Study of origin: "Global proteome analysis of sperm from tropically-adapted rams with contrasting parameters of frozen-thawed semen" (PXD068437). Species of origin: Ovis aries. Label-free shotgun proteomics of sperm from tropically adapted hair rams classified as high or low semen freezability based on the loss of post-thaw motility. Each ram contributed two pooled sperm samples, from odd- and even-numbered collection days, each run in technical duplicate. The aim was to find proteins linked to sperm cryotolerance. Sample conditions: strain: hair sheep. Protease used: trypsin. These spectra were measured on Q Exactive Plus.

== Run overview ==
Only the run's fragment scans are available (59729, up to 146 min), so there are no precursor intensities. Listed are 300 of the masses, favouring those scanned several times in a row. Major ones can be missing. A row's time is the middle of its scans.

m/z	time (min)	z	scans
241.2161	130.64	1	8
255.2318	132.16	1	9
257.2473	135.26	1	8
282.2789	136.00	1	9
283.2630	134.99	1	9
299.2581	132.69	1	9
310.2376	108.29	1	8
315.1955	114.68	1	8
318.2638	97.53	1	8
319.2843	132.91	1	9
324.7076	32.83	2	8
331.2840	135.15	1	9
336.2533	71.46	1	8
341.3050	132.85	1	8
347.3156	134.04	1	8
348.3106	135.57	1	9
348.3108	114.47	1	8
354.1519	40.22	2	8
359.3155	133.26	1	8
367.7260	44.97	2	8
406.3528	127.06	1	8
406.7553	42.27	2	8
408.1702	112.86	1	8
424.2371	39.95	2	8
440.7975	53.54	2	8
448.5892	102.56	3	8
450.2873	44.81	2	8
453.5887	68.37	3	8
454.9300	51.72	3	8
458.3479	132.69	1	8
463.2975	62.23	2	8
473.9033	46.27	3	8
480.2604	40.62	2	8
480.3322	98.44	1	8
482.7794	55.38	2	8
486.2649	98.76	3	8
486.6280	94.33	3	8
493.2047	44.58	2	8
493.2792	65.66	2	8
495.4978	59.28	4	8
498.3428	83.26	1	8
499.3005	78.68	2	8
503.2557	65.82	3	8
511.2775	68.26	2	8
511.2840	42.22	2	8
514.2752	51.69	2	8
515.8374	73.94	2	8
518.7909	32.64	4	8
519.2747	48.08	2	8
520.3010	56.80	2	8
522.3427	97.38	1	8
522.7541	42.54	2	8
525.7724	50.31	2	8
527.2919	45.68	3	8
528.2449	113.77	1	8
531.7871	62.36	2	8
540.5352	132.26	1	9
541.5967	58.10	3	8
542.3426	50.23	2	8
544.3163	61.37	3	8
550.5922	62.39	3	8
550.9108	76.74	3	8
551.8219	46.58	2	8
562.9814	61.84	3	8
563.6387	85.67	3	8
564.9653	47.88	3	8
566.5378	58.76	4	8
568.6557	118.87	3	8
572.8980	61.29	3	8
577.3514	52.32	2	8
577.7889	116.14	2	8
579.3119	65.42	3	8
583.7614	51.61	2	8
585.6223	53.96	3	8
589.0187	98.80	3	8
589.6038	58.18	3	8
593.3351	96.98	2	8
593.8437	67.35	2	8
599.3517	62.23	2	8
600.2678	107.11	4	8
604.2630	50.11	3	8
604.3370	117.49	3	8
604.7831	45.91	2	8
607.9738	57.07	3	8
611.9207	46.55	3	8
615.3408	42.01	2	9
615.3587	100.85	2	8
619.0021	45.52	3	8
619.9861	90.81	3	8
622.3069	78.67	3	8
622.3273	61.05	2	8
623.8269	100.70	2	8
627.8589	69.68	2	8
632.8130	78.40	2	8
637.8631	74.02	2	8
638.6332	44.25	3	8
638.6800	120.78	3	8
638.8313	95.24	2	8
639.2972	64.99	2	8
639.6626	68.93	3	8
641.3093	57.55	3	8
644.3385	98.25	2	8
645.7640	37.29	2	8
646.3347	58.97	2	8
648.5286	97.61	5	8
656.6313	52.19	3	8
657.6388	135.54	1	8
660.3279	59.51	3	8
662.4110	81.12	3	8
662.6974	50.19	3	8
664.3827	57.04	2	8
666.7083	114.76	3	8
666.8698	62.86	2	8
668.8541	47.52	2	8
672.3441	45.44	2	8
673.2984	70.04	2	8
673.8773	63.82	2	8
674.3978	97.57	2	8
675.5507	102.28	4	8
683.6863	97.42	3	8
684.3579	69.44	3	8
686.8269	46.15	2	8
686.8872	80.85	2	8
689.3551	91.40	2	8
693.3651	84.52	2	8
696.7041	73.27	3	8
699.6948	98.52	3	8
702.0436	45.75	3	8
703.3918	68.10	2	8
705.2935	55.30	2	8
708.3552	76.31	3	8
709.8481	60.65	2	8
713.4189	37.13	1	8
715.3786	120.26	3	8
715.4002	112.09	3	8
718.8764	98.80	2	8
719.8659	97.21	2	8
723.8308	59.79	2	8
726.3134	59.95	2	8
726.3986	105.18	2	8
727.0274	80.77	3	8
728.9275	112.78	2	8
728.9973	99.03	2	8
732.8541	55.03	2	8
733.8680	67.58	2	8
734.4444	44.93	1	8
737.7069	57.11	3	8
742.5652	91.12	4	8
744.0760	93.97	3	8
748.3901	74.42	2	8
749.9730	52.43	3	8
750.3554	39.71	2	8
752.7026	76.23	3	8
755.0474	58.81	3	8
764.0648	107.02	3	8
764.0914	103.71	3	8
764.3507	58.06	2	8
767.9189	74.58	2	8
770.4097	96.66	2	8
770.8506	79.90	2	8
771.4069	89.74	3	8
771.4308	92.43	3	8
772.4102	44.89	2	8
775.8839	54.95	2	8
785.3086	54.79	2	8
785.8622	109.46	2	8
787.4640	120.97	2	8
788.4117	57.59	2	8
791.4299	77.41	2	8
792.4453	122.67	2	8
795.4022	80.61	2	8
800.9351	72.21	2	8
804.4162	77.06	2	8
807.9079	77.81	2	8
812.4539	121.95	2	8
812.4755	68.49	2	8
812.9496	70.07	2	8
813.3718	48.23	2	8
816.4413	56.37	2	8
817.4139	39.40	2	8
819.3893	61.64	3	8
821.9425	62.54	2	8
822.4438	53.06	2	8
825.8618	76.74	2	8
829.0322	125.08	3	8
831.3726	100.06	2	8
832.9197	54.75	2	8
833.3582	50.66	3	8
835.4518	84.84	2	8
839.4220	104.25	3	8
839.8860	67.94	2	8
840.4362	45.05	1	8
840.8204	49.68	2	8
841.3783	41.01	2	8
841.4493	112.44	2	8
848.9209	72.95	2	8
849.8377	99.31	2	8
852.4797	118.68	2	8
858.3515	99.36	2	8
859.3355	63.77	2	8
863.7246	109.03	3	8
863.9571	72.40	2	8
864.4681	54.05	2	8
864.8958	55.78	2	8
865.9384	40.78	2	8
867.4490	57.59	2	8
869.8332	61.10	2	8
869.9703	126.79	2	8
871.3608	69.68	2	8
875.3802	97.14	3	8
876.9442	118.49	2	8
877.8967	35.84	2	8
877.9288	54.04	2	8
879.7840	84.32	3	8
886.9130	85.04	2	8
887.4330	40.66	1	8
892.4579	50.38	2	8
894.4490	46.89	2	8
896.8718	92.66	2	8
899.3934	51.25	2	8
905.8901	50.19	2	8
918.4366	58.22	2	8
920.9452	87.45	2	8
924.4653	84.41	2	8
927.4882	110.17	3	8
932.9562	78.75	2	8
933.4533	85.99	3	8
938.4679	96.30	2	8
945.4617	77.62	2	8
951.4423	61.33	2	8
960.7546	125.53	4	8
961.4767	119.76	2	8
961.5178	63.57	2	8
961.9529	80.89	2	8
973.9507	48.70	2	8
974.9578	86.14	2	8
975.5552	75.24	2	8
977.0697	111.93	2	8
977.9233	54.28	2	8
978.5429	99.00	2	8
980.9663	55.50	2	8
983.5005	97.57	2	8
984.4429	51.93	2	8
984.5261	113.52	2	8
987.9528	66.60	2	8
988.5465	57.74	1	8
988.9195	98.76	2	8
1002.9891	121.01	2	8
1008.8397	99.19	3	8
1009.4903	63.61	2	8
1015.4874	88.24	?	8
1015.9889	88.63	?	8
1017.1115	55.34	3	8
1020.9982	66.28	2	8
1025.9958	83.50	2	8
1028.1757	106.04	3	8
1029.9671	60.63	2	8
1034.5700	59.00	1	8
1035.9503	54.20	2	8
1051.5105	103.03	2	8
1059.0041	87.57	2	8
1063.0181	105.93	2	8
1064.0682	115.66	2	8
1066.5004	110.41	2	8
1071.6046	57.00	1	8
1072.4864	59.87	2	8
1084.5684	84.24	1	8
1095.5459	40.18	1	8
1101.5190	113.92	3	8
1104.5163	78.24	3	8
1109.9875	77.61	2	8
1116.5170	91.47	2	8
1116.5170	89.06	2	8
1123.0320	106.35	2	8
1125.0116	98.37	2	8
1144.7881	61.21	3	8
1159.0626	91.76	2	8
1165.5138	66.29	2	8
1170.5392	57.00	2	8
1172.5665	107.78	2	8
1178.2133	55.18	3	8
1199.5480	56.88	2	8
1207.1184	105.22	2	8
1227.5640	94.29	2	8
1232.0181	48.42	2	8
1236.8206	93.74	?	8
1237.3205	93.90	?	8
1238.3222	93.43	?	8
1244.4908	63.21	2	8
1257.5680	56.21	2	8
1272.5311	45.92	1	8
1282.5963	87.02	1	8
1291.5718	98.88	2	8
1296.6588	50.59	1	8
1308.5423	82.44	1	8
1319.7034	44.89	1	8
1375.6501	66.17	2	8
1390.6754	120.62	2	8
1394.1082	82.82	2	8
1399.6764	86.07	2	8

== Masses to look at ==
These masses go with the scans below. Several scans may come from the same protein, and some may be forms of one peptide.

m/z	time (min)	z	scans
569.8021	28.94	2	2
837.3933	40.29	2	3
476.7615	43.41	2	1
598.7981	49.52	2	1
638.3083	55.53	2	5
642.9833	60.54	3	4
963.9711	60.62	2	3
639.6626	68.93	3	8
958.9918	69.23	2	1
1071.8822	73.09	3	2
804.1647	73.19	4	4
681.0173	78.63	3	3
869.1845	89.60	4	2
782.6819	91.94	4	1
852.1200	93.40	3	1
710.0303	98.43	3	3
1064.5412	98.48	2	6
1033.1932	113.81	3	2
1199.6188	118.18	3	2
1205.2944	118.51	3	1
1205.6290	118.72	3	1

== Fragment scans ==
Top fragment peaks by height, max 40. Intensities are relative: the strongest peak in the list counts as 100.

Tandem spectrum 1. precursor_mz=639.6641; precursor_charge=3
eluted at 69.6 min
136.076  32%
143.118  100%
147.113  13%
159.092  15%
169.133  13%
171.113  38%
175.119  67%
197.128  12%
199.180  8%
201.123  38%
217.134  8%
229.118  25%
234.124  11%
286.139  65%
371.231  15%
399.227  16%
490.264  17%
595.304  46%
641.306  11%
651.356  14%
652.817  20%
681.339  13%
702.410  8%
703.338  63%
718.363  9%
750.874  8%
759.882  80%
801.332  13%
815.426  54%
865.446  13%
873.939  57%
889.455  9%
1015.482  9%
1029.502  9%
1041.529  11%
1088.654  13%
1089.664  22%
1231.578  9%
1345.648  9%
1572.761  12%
Peak annotations: 175.119 = y1+ +R, 490.264 = y4+ +LSD, 815.426 = y7+ +PVE, 595.304 = y10++ +MSR, 652.817 = y11++ +D, 703.338 = y12++ +T, 759.882 = y13++ +L, 873.939 = y15++ +DI, 171.113 = b2+ +GI, 286.139 = b3+ +D, 399.227 = b4+ +I, 1041.529 = y9-NH3+, 750.874 = y13-H2O++, 143.118 = a2+, 371.231 = a4+, 169.133 = int. PV-CO, 197.128 = int. PV, 201.123 = int. LS, 229.118 = int. ID
Match: GIDILTDMSRPVELSDR (99%)
From: T-complex protein 1 subunit delta (JEQ12_013827, A0A6P3YKL2)

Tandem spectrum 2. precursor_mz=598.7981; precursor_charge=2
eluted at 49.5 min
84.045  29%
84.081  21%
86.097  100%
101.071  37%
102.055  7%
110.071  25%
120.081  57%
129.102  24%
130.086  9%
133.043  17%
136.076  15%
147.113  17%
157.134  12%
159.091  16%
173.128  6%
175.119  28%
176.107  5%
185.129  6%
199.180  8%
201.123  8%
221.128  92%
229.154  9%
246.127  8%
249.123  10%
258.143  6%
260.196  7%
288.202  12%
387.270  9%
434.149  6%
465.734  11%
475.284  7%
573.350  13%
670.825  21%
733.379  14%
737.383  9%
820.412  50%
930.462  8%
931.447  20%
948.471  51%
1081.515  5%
Peak annotations: 175.119 = y1+ +R, 288.202 = y2+ +L, 387.270 = y3+ +V, 573.350 = y4+ +W, 733.379 = y5+ +C(+57.02), 820.412 = y6+ +S, 948.471 = y7+ +Q, 249.123 = b2+ +TF, 930.462 = y7-H2O+, 931.447 = y7-NH3+, 465.734 = y7-H2O++, 221.128 = a2+, 434.149 = int. SC(+57.02)W, 84.045 = Imm-Q-NH3, 86.097 = Imm-L/I, 101.071 = Imm-Q, 120.081 = Imm-F, 133.043 = Imm-C(cam), 159.091 = Imm-W
Match: TFQSC(+57.02)WVLR (99%)
From: Actin like 9 (ACTL9, A0AC11BQ23)

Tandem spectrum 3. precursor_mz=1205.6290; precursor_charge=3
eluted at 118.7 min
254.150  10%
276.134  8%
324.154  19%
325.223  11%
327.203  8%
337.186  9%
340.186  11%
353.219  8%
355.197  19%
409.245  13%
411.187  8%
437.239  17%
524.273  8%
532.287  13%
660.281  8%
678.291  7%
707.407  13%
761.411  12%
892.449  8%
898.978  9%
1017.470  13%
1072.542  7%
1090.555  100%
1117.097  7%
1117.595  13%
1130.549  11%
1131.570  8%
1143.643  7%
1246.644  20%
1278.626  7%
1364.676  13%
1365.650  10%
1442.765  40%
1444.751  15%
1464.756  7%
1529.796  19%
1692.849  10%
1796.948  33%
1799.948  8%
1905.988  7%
Peak annotations: 761.411 = y7+, 892.449 = y8+ +M, 1090.555 = y10+ +PT, 1246.644 = y12+ +GV, 1442.765 = y14+ +PV, 1529.796 = y15+ +S, 1796.948 = y18+ +PGL, 898.978 = y18++, 678.291 = b5+, 1017.470 = b8+ +PEL, 1130.549 = b9+ +L, 1072.542 = y10-H2O+, 660.281 = b5-H2O+, 254.150 = int. PVG, 276.134 = int. FQ, 340.186 = int. PEL, 353.219 = int. PVGV, 355.197 = int. PGLS, 437.239 = int. PEIP
Match: ELFQC(+57.02)PELLFSP(+15.99)PEIPGLSPVGVPTMAQQSLSK isolated at M+2 (30%) / ELFQC(+57.02)PELLFSPP(+15.99)EIPGLSPVGVPTMAQQSLSK isolated at M+2 (30%) / something unlisted (40%)
The doubt is over which residue is modified.
From: Actin like 9 (ACTL9, A0AC11BQ23), if the peptide is right

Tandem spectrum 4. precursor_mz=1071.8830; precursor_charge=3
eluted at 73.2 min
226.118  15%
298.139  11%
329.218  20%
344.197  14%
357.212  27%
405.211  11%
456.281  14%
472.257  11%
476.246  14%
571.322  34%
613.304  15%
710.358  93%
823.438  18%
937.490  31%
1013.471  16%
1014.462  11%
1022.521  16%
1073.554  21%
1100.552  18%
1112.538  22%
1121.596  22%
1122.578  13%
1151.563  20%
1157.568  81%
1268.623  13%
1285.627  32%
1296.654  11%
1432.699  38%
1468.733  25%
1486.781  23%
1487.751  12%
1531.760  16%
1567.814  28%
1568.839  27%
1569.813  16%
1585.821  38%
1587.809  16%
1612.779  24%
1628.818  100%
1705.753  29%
Peak annotations: 405.211 = y3+ +TER, 476.246 = y4+ +A, 613.304 = y5+ +H, 710.358 = y6+ +P, 823.438 = y7+ +L, 937.490 = y8+ +N, 1100.552 = y9+ +Y, 1157.568 = y10+ +G, 1285.627 = y11+ +Q, 1432.699 = y12+ +F, 1531.760 = y13+ +V, 1628.818 = y14+ +P, 357.212 = b4+, 456.281 = b5+ +V, 1022.521 = b11+, 1121.596 = b12+ +V, 1585.821 = b16+, 226.118 = b3-H2O+, 1468.733 = b15-H2O+, 1567.814 = b16-H2O+, 329.218 = a4+, 344.197 = int. PVF, 472.257 = int. PVFQ
Match: VSGLVVDTGHGVTYTVPVFQGYNLPHATER (99%)
From: Actin like 9 (ACTL9, A0AC11BQ23)

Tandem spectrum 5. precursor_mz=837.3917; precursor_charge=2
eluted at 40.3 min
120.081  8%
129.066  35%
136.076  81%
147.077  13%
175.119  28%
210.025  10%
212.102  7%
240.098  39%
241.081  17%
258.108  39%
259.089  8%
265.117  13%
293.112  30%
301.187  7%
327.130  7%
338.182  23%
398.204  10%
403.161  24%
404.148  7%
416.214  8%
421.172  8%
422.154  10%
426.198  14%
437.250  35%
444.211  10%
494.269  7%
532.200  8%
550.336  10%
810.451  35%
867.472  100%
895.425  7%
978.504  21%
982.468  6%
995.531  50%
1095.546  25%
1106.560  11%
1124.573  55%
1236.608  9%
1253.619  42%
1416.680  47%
Peak annotations: 175.119 = y1+ +R, 338.182 = y2+ +Y, 437.250 = y3+ +V, 550.336 = y4+ +I, 810.451 = y6+ +PY, 867.472 = y7+ +G, 995.531 = y8+ +Q, 1124.573 = y9+ +E, 1253.619 = y10+ +E, 1416.680 = y11+ +Y, 258.108 = b2+ +EQ, 421.172 = b3+ +Y, 978.504 = y8-NH3+, 1106.560 = y9-H2O+, 240.098 = b2-H2O+, 241.081 = b2-NH3+, 403.161 = b3-H2O+, 404.148 = b3-NH3+, 532.200 = b4-H2O+, 265.117 = int. YE-CO, 293.112 = int. YE, 422.154 = int. YEE, 136.076 = Imm-Y
Match: EQYEEQGPYIVYR (99%)
From: Actin like 9 (ACTL9, A0AC11BQ23)

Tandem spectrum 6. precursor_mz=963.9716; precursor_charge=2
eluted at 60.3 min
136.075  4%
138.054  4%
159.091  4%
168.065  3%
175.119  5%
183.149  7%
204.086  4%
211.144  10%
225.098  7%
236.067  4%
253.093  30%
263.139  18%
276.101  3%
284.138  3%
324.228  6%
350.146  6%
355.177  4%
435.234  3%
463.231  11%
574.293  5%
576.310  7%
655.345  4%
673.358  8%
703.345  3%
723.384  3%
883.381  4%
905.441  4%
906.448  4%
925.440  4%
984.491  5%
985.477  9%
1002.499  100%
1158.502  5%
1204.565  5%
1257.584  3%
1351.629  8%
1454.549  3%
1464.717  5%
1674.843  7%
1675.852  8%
Peak annotations: 175.119 = y1+ +R, 574.293 = y5+, 905.441 = y8+ +PFS, 1002.499 = y9+ +P, 1204.565 = y11+ +SD, 1351.629 = y12+ +F, 1464.717 = y13+ +L, 1674.843 = y15+ +PL, 906.448 = y16++ +H, 253.093 = b2+ +DH, 350.146 = b3+ +P, 463.231 = b4+ +L, 576.310 = b5+ +L, 723.384 = b6+ +F, 925.440 = b8+ +SD, 984.491 = y9-H2O+, 985.477 = y9-NH3+, 225.098 = a2+, 435.234 = a4+, 183.149 = int. PL-CO, 211.144 = int. PL, 324.228 = int. PLL, 673.358 = int. PLLFSD, 1675.852 = y15+ isotope
Match: DHPLLFSDPPFSPSTNR (99%)
From: Actin like 9 (ACTL9, A0AC11BQ23)

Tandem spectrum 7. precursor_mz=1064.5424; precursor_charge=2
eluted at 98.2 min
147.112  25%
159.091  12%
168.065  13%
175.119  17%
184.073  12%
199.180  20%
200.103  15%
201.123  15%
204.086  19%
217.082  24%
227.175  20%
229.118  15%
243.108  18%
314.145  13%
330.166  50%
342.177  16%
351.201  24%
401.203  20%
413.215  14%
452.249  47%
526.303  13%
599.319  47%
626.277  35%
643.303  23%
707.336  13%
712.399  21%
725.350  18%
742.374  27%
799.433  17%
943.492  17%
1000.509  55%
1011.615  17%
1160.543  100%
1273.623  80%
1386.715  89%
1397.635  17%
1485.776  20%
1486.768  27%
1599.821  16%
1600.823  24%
Peak annotations: 147.112 = y1+ +K, 351.201 = y3+ +GF, 452.249 = y4+ +T, 599.319 = y5+ +F, 712.399 = y6+ +L, 799.433 = y7+ +S, 943.492 = y9+ +GS, 1000.509 = y10+ +G, 1160.543 = y11+ +C(+57.02), 1273.623 = y12+ +L, 1386.715 = y13+ +L, 1485.776 = y14+ +V, 1599.821 = y15+ +N, 217.082 = b2+ +TD, 330.166 = b3+ +L, 401.203 = b4+ +A, 643.303 = b6+ +QN, 742.374 = b7+ +V, 626.277 = b6-NH3+, 725.350 = b7-NH3+, 199.180 = int. LL-CO, 200.103 = int. AQ, 201.123 = int. SL, 227.175 = int. LL, 229.118 = int. DL, 243.108 = int. QN, 314.145 = int. AQN, 342.177 = int. QNV, 413.215 = int. AQNV, 1486.768 = y14+ isotope, 1600.823 = y15+ isotope
Match: TDLAQNVLLC(+57.02)GGSSLFTGFK (99%)
From: Actin like 9 (ACTL9, A0AC11BQ23)

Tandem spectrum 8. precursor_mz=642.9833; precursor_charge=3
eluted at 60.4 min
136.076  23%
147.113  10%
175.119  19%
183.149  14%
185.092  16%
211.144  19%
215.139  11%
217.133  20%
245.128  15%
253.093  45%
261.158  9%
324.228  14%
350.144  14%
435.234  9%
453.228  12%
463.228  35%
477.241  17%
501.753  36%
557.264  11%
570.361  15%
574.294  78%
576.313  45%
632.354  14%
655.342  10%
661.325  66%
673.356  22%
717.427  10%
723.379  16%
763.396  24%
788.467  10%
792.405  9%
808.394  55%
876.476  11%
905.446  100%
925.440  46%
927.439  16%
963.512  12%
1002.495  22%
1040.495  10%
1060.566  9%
The same neutral mass as scan 6, in a different charge state and at about the same time. Shared peaks include scan 6's b4+, b5+, b6+, b8+, y1+, y5+, y8+ and y9+.
Peak annotations: 175.119 = y1+ +R, 477.241 = y4+ +STN, 574.294 = y5+ +P, 661.325 = y6+ +S, 808.394 = y7+ +F, 905.446 = y8+ +P, 453.228 = y8++, 1002.495 = y9+ +P, 501.753 = y9++, 253.093 = b2+ +DH, 350.144 = b3+ +P, 463.228 = b4+ +L, 576.313 = b5+ +L, 723.379 = b6+ +F, 925.440 = b8+ +SD, 557.264 = y5-NH3+, 792.405 = b7-H2O+, 435.234 = a4+, 183.149 = int. PL-CO, 185.092 = int. SP, 211.144 = int. PL, 217.133 = int. PF-CO, 245.128 = int. PF, 261.158 = int. LF, 324.228 = int. PLL, 673.356 = int. PLLFSD
Match: DHPLLFSDPPFSPSTNR (99%)
From: Actin like 9 (ACTL9, A0AC11BQ23)

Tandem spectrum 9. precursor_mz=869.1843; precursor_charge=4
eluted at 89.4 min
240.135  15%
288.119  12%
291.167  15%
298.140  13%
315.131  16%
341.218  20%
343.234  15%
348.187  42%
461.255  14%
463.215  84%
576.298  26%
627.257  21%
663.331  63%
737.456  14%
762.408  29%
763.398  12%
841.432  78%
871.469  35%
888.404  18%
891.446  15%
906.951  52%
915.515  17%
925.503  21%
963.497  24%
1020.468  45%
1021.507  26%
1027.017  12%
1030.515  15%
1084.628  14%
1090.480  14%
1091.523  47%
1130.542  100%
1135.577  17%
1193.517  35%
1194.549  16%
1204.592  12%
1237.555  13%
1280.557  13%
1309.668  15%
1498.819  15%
Peak annotations: 291.167 = y3+ +SGK, 348.187 = y4+ +G, 463.215 = y5+ +N(+0.98), 576.298 = y6+ +L, 663.331 = y7+ +S, 762.408 = y8+ +V, 891.446 = y9+ +E, 1091.523 = y11+ +AE, 1204.592 = y12+ +L, 841.432 = b16++, 906.951 = b17++ +M, 963.497 = b18++ +L, 1027.017 = b20-NH3++, 288.119 = int. TAD
Match: TIGTKPVAHVDQFTADMLGSAELAEEVSLN(+0.98)GSGK (90%)
From: T-complex protein 1 subunit delta (JEQ12_013827, A0A6P3YKL2)

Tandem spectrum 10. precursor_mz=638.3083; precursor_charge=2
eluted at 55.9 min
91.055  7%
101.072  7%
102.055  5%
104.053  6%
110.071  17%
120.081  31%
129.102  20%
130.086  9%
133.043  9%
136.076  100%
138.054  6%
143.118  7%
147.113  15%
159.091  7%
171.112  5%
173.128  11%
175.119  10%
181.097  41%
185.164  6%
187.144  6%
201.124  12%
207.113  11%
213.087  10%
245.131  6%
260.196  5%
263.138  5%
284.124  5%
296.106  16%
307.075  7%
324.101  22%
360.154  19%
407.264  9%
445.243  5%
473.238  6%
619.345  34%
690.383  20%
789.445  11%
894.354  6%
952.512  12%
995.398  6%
Peak annotations: 147.113 = y1+ +K, 260.196 = y2+ +L, 407.264 = y3+ +F, 619.345 = y5+ +PD, 690.383 = y6+ +A, 789.445 = y7+ +V, 952.512 = y8+ +Y, 324.101 = b2+ +YC(+57.02), 129.102 = y1-H2O+, 130.086 = y1-NH3+, 296.106 = a2+, 143.118 = int. VA-CO, 171.112 = int. VA, 213.087 = int. PD, 263.138 = int. YV, 284.124 = int. APD, 360.154 = int. PDF, 473.238 = int. PDFL, 120.081 = Imm-F, 133.043 = Imm-C(cam), 136.076 = Imm-Y
Match: YC(+57.02)YVAPDFLK (99%)
From: Actin like 9 (ACTL9, A0AC11BQ23)

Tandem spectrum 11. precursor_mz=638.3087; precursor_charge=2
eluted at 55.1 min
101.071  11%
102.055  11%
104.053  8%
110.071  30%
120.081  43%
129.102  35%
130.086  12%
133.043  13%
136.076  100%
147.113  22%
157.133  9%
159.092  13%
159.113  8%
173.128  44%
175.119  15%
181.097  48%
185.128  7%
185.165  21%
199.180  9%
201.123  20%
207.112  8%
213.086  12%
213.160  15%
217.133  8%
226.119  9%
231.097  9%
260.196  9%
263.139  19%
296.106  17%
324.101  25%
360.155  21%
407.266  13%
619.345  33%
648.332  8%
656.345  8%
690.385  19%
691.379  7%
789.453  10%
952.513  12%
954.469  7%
Same precursor as scan 10. The peaks in common include scan 10's b2+, y1+, y2+, y3+, y5+, y6+, y7+ and y8+.
Peak annotations: 147.113 = y1+ +K, 260.196 = y2+ +L, 407.266 = y3+ +F, 619.345 = y5+ +PD, 690.385 = y6+ +A, 789.453 = y7+ +V, 952.513 = y8+ +Y, 324.101 = b2+ +YC(+57.02), 129.102 = y1-H2O+, 130.086 = y1-NH3+, 296.106 = a2+, 213.086 = int. PD, 263.139 = int. YV, 360.155 = int. PDF, 120.081 = Imm-F, 133.043 = Imm-C(cam), 136.076 = Imm-Y
Match: YC(+57.02)YVAPDFLK (99%)
From: Actin like 9 (ACTL9, A0AC11BQ23)

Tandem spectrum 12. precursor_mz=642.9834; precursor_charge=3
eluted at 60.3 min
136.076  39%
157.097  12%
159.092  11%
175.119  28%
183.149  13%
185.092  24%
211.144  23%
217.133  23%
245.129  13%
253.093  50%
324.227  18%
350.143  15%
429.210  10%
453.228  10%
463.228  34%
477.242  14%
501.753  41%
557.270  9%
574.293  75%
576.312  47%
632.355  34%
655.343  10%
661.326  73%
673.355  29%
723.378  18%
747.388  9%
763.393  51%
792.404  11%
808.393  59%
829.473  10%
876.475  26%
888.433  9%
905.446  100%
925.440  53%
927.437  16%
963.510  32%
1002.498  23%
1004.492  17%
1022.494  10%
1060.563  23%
The same neutral mass as scan 6, in a different charge state and at about the same time. Shared peaks include scan 6's b4+, b5+, b6+, b8+, y1+, y5+, y8+ and y9+.
Peak annotations: 175.119 = y1+ +R, 477.242 = y4+ +STN, 574.293 = y5+ +P, 661.326 = y6+ +S, 808.393 = y7+ +F, 905.446 = y8+ +P, 453.228 = y8++, 1002.498 = y9+ +P, 501.753 = y9++, 253.093 = b2+ +DH, 350.143 = b3+ +P, 463.228 = b4+ +L, 576.312 = b5+ +L, 723.378 = b6+ +F, 925.440 = b8+ +SD, 1022.494 = b9+ +P, 557.270 = y5-NH3+, 792.404 = b7-H2O+, 157.097 = int. SP-CO, 183.149 = int. PL-CO, 185.092 = int. SP, 211.144 = int. PL, 217.133 = int. PF-CO, 245.129 = int. PF, 324.227 = int. PLL, 429.210 = int. PPFS, 673.355 = int. PLLFSD
Match: DHPLLFSDPPFSPSTNR (99%)
From: Actin like 9 (ACTL9, A0AC11BQ23)

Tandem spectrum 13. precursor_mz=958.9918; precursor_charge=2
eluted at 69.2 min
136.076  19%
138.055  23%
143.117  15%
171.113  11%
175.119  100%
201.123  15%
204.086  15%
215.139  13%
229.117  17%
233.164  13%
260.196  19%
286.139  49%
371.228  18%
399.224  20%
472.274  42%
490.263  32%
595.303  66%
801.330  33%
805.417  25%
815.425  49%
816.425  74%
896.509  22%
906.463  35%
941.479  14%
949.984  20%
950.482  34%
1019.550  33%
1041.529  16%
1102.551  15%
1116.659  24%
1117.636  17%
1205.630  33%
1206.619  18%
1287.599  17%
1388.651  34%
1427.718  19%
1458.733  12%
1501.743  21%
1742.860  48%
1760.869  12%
Same neutral mass as scan 1, at another charge and at about the same time. Shared peaks include that scan's b2+, b3+, b4+, y1+, y4+, y7+ and y10++.
Peak annotations: 175.119 = y1+ +R, 490.263 = y4+ +LSD, 815.425 = y7+ +PVE, 595.303 = y10++ +MSR, 816.425 = y14++, 171.113 = b2+ +GI, 286.139 = b3+ +D, 399.224 = b4+ +I, 1102.551 = b10+, 1427.718 = b13+ +PVE, 1742.860 = b16+ +LSD, 1041.529 = y9-NH3+, 1287.599 = y11-NH3+, 1388.651 = y12-NH3+, 1501.743 = y13-NH3+, 805.417 = b15-H2O++, 143.117 = a2+, 371.228 = a4+, 949.984 = precursor-H2O++, 950.482 = precursor-NH3++, 201.123 = int. LS, 215.139 = int. LT, 229.117 = int. ID
Match: GIDILTDMSRPVELSDR (90%)
From: T-complex protein 1 subunit delta (JEQ12_013827, A0A6P3YKL2)

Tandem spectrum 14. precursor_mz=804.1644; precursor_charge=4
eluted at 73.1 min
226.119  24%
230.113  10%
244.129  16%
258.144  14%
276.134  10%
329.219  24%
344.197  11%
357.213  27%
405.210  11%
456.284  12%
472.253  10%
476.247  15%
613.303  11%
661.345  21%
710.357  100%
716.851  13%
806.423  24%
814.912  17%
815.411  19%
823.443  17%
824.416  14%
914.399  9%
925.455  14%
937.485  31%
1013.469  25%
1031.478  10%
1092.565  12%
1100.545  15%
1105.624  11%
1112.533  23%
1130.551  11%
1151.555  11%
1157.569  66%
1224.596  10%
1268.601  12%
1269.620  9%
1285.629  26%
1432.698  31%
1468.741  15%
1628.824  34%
The same neutral mass as scan 4, in a different charge state and at about the same time. Recurring here: that scan's y6+, y7+, y8+, y9+, y10+, y11+, y12+ and y14+.
Peak annotations: 405.210 = y3+ +TER, 476.247 = y4+ +A, 613.303 = y5+ +H, 710.357 = y6+ +P, 823.443 = y7+ +L, 937.485 = y8+ +N, 1100.545 = y9+ +Y, 1157.569 = y10+ +G, 1285.629 = y11+ +Q, 1432.698 = y12+ +F, 716.851 = y12++, 1628.824 = y14+ +PV, 814.912 = y14++, 244.129 = b3+ +VSG, 357.213 = b4+ +L, 456.284 = b5+ +V, 230.113 = y4-NH3++, 1268.601 = y11-NH3+, 226.119 = b3-H2O+, 1468.741 = b15-H2O+, 329.219 = a4+, 258.144 = int. SGL, 276.134 = int. FQ, 344.197 = int. PVF, 472.253 = int. PVFQ, 815.411 = y14++ isotope
Match: VSGLVVDTGHGVTYTVPVFQGYNLPHATER (90%)
From: Actin like 9 (ACTL9, A0AC11BQ23)

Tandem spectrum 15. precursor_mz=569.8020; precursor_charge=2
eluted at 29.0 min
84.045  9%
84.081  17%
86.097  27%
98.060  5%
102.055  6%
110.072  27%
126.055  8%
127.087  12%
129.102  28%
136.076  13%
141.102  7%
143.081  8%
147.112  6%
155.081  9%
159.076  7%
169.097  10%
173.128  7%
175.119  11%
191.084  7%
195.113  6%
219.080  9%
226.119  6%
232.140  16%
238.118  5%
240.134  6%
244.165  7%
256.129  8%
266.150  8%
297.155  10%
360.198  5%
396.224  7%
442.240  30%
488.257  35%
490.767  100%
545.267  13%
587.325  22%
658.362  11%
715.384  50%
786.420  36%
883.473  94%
Peak annotations: 175.119 = y1+ +R, 232.140 = y2+ +G, 360.198 = y4+ +AG, 488.257 = y6+ +GA, 587.325 = y7+ +V, 658.362 = y8+ +A, 715.384 = y9+ +G, 786.420 = y10+ +A, 883.473 = y11+ +P, 442.240 = y11++, 490.767 = y12++ +P, 159.076 = b2+ +TG, 256.129 = b3+ +P, 238.118 = b3-H2O+, 127.087 = int. GP-CO, 141.102 = int. PA-CO, 143.081 = int. AA, 155.081 = int. GP, 169.097 = int. PA, 195.113 = int. PP, 226.119 = int. PAG, 266.150 = int. PPA, 297.155 = int. PAGA, 396.224 = int. PAGAV
Match: TGPPAGAVGAAGGR (99%)
From: T-complex protein 1 subunit delta (JEQ12_013827, A0A6P3YKL2)

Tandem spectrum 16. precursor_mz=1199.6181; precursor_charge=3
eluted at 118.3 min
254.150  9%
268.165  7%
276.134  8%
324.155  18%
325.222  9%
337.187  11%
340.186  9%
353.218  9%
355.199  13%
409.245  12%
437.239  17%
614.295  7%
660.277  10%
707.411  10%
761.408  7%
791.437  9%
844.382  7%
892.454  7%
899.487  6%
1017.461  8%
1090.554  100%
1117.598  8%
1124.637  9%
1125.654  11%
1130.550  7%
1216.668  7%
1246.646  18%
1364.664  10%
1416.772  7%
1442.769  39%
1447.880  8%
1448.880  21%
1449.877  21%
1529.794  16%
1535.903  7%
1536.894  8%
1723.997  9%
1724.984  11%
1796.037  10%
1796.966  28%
Peak annotations: 761.408 = y7+, 892.454 = y8+ +M, 1090.554 = y10+ +PT, 1246.646 = y12+ +GV, 1442.769 = y14+ +PV, 1529.794 = y15+ +S, 1796.966 = y18+ +PGL, 1017.461 = b8+, 1130.550 = b9+ +L, 1364.664 = b11+ +FS, 660.277 = b5-H2O+, 254.150 = int. PVG, 268.165 = int. IPG, 276.134 = int. FQ, 324.155 = int. PPE, 340.186 = int. PEL, 353.218 = int. PVGV, 355.199 = int. PGLS, 437.239 = int. PPEI
Match: ELFQC(+57.02)PELLFSPPEIPGLSPVGVPTMAQQSLSK (90%)
From: Actin like 9 (ACTL9, A0AC11BQ23)

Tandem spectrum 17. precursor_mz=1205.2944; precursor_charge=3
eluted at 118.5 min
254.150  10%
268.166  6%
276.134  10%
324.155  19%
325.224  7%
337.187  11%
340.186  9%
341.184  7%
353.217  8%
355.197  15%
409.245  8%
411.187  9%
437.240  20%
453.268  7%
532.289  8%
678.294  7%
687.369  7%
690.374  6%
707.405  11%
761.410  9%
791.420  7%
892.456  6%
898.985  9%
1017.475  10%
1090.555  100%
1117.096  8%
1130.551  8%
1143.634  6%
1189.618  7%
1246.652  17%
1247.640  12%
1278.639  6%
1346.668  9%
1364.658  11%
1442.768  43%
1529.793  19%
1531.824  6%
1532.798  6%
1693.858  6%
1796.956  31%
Peak annotations: 690.374 = y6+, 761.410 = y7+ +A, 892.456 = y8+ +M, 1090.555 = y10+ +PT, 1189.618 = y11+ +V, 1246.652 = y12+ +G, 1442.768 = y14+ +PV, 1529.793 = y15+ +S, 1796.956 = y18+ +PGL, 898.985 = y18++, 678.294 = b5+, 1017.475 = b8+ +PEL, 1130.551 = b9+ +L, 1364.658 = b11+ +FS, 1346.668 = b11-H2O+, 254.150 = int. PVG, 268.166 = int. IPG, 276.134 = int. FQ, 340.186 = int. PEL, 341.184 = int. SPVG, 353.217 = int. PVGV, 355.197 = int. PGLS, 437.240 = int. PEIP, 453.268 = int. PELL, 687.369 = int. PELLFS
Match: ELFQC(+57.02)PELLFSP(+15.99)PEIPGLSPVGVPTMAQQSLSK isolated at M+1 (30%) / ELFQC(+57.02)PELLFSPP(+15.99)EIPGLSPVGVPTMAQQSLSK isolated at M+1 (30%) / something unlisted (40%)
The doubt is over which residue is modified.
From: Actin like 9 (ACTL9, A0AC11BQ23), if the peptide is right

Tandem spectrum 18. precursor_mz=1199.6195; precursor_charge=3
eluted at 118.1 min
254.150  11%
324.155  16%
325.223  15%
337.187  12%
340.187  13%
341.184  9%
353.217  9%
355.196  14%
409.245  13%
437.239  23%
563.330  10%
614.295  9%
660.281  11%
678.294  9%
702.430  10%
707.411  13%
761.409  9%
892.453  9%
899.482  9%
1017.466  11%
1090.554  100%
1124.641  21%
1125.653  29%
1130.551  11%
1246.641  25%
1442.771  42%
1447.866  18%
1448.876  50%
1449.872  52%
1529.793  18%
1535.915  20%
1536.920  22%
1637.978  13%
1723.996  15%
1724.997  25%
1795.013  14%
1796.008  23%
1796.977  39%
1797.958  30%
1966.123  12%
Same precursor as scan 16 and at about the same time. Recurring here: scan 16's b8+, b9+, y7+, y8+, y10+, y12+, y14+ and y15+.
Peak annotations: 761.409 = y7+, 892.453 = y8+ +M, 1090.554 = y10+ +PT, 1246.641 = y12+ +GV, 1442.771 = y14+ +PV, 1529.793 = y15+ +S, 678.294 = b5+, 1017.466 = b8+ +PEL, 1130.551 = b9+ +L, 660.281 = b5-H2O+, 254.150 = int. PVG, 324.155 = int. PPE, 340.187 = int. PEL, 341.184 = int. SPVG, 353.217 = int. PVGV, 355.196 = int. PGLS, 437.239 = int. PPEI
Match: ELFQC(+57.02)PELLFSPPEIPGLSPVGVPTMAQQSLSK (90%)
From: Actin like 9 (ACTL9, A0AC11BQ23)

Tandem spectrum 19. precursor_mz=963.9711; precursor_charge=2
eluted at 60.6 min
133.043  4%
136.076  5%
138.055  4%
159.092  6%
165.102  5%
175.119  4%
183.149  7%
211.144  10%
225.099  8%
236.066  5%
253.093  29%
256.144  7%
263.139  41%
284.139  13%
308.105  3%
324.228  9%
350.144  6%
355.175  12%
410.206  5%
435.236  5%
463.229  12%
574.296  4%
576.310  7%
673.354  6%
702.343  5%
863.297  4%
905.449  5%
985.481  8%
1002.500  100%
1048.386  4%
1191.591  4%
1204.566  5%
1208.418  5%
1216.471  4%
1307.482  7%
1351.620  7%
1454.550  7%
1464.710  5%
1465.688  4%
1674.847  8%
The same neutral mass as scan 8, in a different charge state and at about the same time. Shared peaks include scan 8's b2+, b3+, b4+, b5+, y1+, y5+, y8+ and y9+.
Peak annotations: 175.119 = y1+ +R, 574.296 = y5+, 905.449 = y8+ +PFS, 1002.500 = y9+ +P, 1204.566 = y11+ +SD, 1351.620 = y12+ +F, 1464.710 = y13+ +L, 1674.847 = y15+ +PL, 253.093 = b2+ +DH, 350.144 = b3+ +P, 463.229 = b4+ +L, 576.310 = b5+ +L, 985.481 = y9-NH3+, 225.099 = a2+, 435.236 = a4+, 183.149 = int. PL-CO, 211.144 = int. PL, 324.228 = int. PLL, 673.354 = int. PLLFSD
Match: DHPLLFSDPPFSPSTNR (99%)
From: Actin like 9 (ACTL9, A0AC11BQ23)

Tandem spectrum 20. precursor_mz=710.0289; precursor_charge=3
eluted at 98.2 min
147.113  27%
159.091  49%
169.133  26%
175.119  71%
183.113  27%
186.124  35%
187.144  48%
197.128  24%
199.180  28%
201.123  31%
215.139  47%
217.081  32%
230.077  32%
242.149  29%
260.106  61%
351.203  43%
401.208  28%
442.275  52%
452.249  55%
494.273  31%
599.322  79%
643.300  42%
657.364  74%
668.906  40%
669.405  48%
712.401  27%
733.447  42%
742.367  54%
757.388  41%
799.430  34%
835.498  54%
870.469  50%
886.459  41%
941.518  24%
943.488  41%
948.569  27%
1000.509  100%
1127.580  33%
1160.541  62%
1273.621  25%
The same neutral mass as scan 7, in a different charge state and at about the same time. The peaks in common include that scan's y4+, y5+, y6+, y7+, y9+, y10+, y11+ and y12+.
Peak annotations: 147.113 = y1+ +K, 351.203 = y3+ +GF, 452.249 = y4+ +T, 599.322 = y5+ +F, 712.401 = y6+ +L, 799.430 = y7+ +S, 886.459 = y8+ +S, 943.488 = y9+ +G, 1000.509 = y10+ +G, 1160.541 = y11+ +C(+57.02), 1273.621 = y12+ +L, 217.081 = b2+ +TD, 401.208 = b4+ +LA, 643.300 = b6+ +QN, 742.367 = b7+ +V, 183.113 = int. SL-H2O, 201.123 = int. SL
Match: TDLAQNVLLC(+57.02)GGSSLFTGFK (99%)
From: Actin like 9 (ACTL9, A0AC11BQ23)

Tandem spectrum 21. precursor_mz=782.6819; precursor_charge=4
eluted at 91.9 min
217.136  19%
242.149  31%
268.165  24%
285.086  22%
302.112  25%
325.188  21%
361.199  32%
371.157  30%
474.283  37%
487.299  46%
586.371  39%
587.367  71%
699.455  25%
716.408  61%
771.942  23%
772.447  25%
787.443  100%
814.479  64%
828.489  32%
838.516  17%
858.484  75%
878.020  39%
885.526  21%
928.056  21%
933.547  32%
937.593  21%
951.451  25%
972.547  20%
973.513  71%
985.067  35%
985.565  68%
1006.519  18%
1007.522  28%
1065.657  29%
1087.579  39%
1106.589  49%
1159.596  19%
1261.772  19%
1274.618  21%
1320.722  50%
Peak annotations: 361.199 = y2+ +WR, 474.283 = y3+ +I, 587.367 = y4+ +L, 716.408 = y5+ +E, 787.443 = y6+ +A, 858.484 = y7+ +A, 973.513 = y8+ +D, 1159.596 = y9+ +W, 1274.618 = y10+ +D, 838.516 = b7+, 937.593 = b8+ +V, 1261.772 = b11+ +QPV, 771.942 = b14++ +HSG, 828.489 = b15++ +I, 878.020 = b16++ +V, 985.067 = b18++ +VD, 302.112 = int. DW, 325.188 = int. VQP, 772.447 = b14++ isotope, 985.565 = b18++ isotope
Match: KRPELTLVQPVHSGIVVDWDAAELIWR (99%)
From: Actin like 9 (ACTL9, A0AC11BQ23)
Probable second peptide in the scan: MLPTIIADNAGYDSADLVAQLR (3+), giving 487.299 = y4+, 586.371 = y5+, 699.455 = y6+, 814.479 = y7+, 972.547 = y9+, 1087.579 = y10+

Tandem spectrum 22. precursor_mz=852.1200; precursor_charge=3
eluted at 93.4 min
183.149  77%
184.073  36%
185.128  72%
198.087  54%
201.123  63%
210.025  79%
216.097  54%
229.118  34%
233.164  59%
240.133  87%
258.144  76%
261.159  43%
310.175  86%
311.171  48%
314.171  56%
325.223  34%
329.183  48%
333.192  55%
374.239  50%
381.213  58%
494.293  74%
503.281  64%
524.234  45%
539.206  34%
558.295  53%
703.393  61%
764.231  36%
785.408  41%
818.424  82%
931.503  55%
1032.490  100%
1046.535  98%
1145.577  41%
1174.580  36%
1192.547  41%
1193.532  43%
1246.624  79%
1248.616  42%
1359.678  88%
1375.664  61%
Peak annotations: 374.239 = y3+ +NIK, 503.281 = y4+ +E, 703.393 = y6+ +TV, 818.424 = y7+ +D, 931.503 = y8+ +L, 1046.535 = y9+ +D, 1359.678 = y12+ +GQQ, 785.408 = y14++ +PL, 185.128 = b2+ +LA, 314.171 = b3+ +E, 558.295 = b5+ +ML, 240.133 = int. LGS-H2O, 258.144 = int. LGS
Match: LAEMLLGSGLPLGQQDLDTVENIK (99%)
From: Actin like 9 (ACTL9, A0AC11BQ23)

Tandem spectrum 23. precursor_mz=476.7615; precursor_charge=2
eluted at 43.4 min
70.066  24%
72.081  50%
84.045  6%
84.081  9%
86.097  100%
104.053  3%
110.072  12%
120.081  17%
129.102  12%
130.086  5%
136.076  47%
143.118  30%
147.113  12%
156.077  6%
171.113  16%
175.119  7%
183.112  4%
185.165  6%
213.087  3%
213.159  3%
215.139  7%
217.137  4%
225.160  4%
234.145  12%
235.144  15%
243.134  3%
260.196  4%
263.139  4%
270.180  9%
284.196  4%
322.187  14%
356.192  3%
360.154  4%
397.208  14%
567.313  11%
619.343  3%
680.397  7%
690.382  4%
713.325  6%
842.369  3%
Compared with scan 10, the neutral mass is about 323.09 Da lighter. Recurring here: that scan's y1+, y2+, y5+ and y6+.
Peak annotations: 147.113 = y1+ +K, 260.196 = y2+ +L, 619.343 = y5+ +PDF, 690.382 = y6+ +A, 263.139 = b2+ +YV, 129.102 = y1-H2O+, 130.086 = y1-NH3+, 235.144 = a2+, 143.118 = int. VA-CO, 171.113 = int. VA, 213.087 = int. PD, 360.154 = int. PDF, 70.066 = Imm-P, 72.081 = Imm-V, 84.081 = Imm-K-NH3, 86.097 = Imm-L/I, 120.081 = Imm-F, 136.076 = Imm-Y
Match: YVAPDFLK (55%) / something unlisted (45%)
From: Actin like 9 (ACTL9, A0AC11BQ23), if the peptide is right

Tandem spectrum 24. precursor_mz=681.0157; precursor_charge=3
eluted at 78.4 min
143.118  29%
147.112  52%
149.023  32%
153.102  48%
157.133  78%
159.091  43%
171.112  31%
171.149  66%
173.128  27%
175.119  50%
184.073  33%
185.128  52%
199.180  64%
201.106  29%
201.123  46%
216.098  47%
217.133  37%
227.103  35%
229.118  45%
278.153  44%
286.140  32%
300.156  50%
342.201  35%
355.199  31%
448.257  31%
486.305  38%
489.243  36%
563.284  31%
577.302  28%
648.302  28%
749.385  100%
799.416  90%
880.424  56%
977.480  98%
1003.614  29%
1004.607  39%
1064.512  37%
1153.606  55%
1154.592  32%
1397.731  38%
Peak annotations: 147.112 = y1+ +K, 278.153 = y2+ +M, 448.257 = y4+ +AV, 563.284 = y5+ +D, 749.385 = y7+ +SV, 880.424 = y8+ +M, 977.480 = y9+ +P, 489.243 = y9++, 1064.512 = y10+ +S, 577.302 = b5+, 171.149 = a2+, 286.140 = int. VDA
Match: VVSQYSSLLSPMSVDAVMK (99%)
From: T-complex protein 1 subunit delta (JEQ12_013827, A0A6P3YKL2)

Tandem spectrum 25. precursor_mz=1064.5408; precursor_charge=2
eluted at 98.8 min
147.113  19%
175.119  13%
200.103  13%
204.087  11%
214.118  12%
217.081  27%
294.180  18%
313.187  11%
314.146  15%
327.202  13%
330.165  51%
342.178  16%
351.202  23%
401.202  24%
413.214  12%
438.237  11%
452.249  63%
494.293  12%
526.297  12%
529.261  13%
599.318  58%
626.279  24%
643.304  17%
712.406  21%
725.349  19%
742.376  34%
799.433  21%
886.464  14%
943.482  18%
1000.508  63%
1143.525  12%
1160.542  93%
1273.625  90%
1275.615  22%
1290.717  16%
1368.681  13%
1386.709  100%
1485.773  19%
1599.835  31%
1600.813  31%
The same neutral mass as scan 20, at another charge. The peaks in common include scan 20's y5+, y6+, y7+, y8+, y9+, y10+, y11+ and y12+.
Peak annotations: 147.113 = y1+ +K, 294.180 = y2+ +F, 351.202 = y3+ +G, 452.249 = y4+ +T, 599.318 = y5+ +F, 712.406 = y6+ +L, 799.433 = y7+ +S, 886.464 = y8+ +S, 943.482 = y9+ +G, 1000.508 = y10+ +G, 1160.542 = y11+ +C(+57.02), 1273.625 = y12+ +L, 1386.709 = y13+ +L, 1485.773 = y14+ +V, 217.081 = b2+ +TD, 330.165 = b3+ +L, 401.202 = b4+ +A, 529.261 = b5+ +Q, 643.304 = b6+ +N, 742.376 = b7+ +V, 626.279 = b6-NH3+, 725.349 = b7-NH3+, 200.103 = int. AQ, 214.118 = int. NV, 313.187 = int. LAQ, 314.146 = int. AQN, 327.202 = int. NVL, 342.178 = int. QNV, 413.214 = int. AQNV
Match: TDLAQNVLLC(+57.02)GGSSLFTGFK (99%)
From: Actin like 9 (ACTL9, A0AC11BQ23)

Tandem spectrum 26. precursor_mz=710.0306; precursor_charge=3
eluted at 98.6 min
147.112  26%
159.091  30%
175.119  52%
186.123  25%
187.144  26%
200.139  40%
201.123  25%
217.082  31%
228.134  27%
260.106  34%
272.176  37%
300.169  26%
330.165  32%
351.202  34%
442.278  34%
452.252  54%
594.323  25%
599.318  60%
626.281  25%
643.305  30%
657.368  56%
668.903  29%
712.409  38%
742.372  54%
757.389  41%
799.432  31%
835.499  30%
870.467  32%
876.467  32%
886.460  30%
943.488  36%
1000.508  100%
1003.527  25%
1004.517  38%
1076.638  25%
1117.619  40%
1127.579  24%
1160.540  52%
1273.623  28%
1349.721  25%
The same neutral mass as scan 7, at another charge and at about the same time. Recurring here: scan 7's y4+, y5+, y6+, y7+, y9+, y10+, y11+ and y12+.
Peak annotations: 147.112 = y1+ +K, 351.202 = y3+ +GF, 452.252 = y4+ +T, 599.318 = y5+ +F, 712.409 = y6+ +L, 799.432 = y7+ +S, 886.460 = y8+ +S, 943.488 = y9+ +G, 1000.508 = y10+ +G, 1160.540 = y11+ +C(+57.02), 1273.623 = y12+ +L, 217.082 = b2+ +TD, 330.165 = b3+ +L, 643.305 = b6+ +AQN, 742.372 = b7+ +V, 626.281 = b6-NH3+, 201.123 = int. SL
Match: TDLAQNVLLC(+57.02)GGSSLFTGFK (99%)
From: Actin like 9 (ACTL9, A0AC11BQ23)

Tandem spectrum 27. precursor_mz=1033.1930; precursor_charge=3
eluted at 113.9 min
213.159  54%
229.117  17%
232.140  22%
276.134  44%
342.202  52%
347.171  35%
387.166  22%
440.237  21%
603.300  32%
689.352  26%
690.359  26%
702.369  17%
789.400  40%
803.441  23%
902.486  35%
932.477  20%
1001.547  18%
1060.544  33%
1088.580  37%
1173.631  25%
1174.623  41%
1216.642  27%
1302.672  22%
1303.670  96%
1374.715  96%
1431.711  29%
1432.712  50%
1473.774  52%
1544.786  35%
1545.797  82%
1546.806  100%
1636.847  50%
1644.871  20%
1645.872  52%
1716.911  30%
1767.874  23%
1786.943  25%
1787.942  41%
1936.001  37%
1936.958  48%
Peak annotations: 232.140 = y2+ +GR, 440.237 = y4+ +AH, 603.300 = y5+ +Y, 702.369 = y6+ +V, 789.400 = y7+ +S, 902.486 = y8+ +L, 1001.547 = y9+ +V, 1088.580 = y10+ +S, 1216.642 = y11+ +Q, 1303.670 = y12+ +S, 1374.715 = y13+ +A, 1473.774 = y14+ +V, 1636.847 = y15+ +Y, 1767.874 = y16+ +M, 1936.001 = y18+ +PA, 213.159 = b2+ +LV, 342.202 = b3+ +E, 229.117 = int. VE, 387.166 = int. SPAM
Match: LVEVAFESLSSPAMYVASQSVLSVYAHGR (99%)
From: Actin like 9 (ACTL9, A0AC11BQ23)

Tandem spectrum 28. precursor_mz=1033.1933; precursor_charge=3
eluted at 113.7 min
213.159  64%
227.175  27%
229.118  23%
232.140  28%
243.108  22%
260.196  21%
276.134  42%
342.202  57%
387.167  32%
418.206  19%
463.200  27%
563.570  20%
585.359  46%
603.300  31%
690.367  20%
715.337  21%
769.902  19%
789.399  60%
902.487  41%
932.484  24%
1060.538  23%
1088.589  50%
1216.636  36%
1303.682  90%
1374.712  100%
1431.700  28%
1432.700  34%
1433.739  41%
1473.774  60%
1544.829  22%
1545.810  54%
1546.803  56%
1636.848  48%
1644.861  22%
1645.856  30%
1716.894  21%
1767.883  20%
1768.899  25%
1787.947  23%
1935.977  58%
The same precursor as scan 27 and at about the same time. Shared peaks include that scan's y10+, y11+, y12+, y13+, y14+, y15+, y16+ and y18+.
Peak annotations: 232.140 = y2+ +GR, 603.300 = y5+ +YAH, 789.399 = y7+ +SV, 902.487 = y8+ +L, 1088.589 = y10+ +SV, 1216.636 = y11+ +Q, 1303.682 = y12+ +S, 1374.712 = y13+ +A, 1473.774 = y14+ +V, 1636.848 = y15+ +Y, 1767.883 = y16+ +M, 1935.977 = y18+ +PA, 213.159 = b2+ +LV, 342.202 = b3+ +E, 1433.739 = b27++, 229.118 = int. VE, 387.167 = int. SPAM, 463.200 = int. PAMY, 1768.899 = y16+ isotope
Match: LVEVAFESLSSPAMYVASQSVLSVYAHGR (99%)
From: Actin like 9 (ACTL9, A0AC11BQ23)

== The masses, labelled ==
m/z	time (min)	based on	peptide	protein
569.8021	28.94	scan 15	TGPPAGAVGAAGGR	T-complex protein 1 subunit delta (A0A6P3YKL2)
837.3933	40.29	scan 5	EQYEEQGPYIVYR	ACTL9
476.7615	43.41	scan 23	YVAPDFLK (uncertain)	ACTL9, if the peptide is right
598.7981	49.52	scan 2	TFQSC(+57.02)WVLR	ACTL9
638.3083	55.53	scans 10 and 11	YC(+57.02)YVAPDFLK	ACTL9
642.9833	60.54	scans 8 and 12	DHPLLFSDPPFSPSTNR	ACTL9
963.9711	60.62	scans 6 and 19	DHPLLFSDPPFSPSTNR	ACTL9
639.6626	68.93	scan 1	GIDILTDMSRPVELSDR	T-complex protein 1 subunit delta (A0A6P3YKL2)
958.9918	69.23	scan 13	GIDILTDMSRPVELSDR	T-complex protein 1 subunit delta (A0A6P3YKL2)
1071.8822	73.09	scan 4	VSGLVVDTGHGVTYTVPVFQGYNLPHATER	ACTL9
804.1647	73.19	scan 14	VSGLVVDTGHGVTYTVPVFQGYNLPHATER	ACTL9
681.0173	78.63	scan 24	VVSQYSSLLSPMSVDAVMK	T-complex protein 1 subunit delta (A0A6P3YKL2)
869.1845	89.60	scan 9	TIGTKPVAHVDQFTADMLGSAELAEEVSLN(+0.98)GSGK	T-complex protein 1 subunit delta (A0A6P3YKL2)
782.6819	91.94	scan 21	KRPELTLVQPVHSGIVVDWDAAELIWR	ACTL9
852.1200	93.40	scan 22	LAEMLLGSGLPLGQQDLDTVENIK	ACTL9
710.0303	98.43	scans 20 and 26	TDLAQNVLLC(+57.02)GGSSLFTGFK	ACTL9
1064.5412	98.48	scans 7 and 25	TDLAQNVLLC(+57.02)GGSSLFTGFK	ACTL9
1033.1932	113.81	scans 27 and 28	LVEVAFESLSSPAMYVASQSVLSVYAHGR	ACTL9
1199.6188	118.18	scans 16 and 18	ELFQC(+57.02)PELLFSPPEIPGLSPVGVPTMAQQSLSK	ACTL9
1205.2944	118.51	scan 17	ELFQC(+57.02)PELLFSP(+15.99)PEIPGLSPVGVPTMAQQSLSK isolated at M+1 (only a guess)	ACTL9, if the peptide is right
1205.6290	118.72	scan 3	ELFQC(+57.02)PELLFSP(+15.99)PEIPGLSPVGVPTMAQQSLSK isolated at M+2 (only a guess)	ACTL9, if the peptide is right

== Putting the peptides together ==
- Scans 1, 9, 13, 15 and 24: 4 peptides of T-complex protein 1 subunit delta (JEQ12_013827, A0A6P3YKL2). These scans cover residues 9-22, 147-163, 178-196 and 342-375 of its 542 residues.
- Scans 2, 4, 5, 6, 7, 8, 10, 11, 12, 14, 16, 18, 19, 20, 21, 22, 25, 26, 27 and 28: 10 peptides of Actin like 9 (ACTL9, A0AC11BQ23). These scans cover residues 104-130, 143-159, 162-220, 232-255, 258-267, 293-325, 332-351 and 392-413 of its 416 residues. Scans 3, 17 and 23 may belong here too.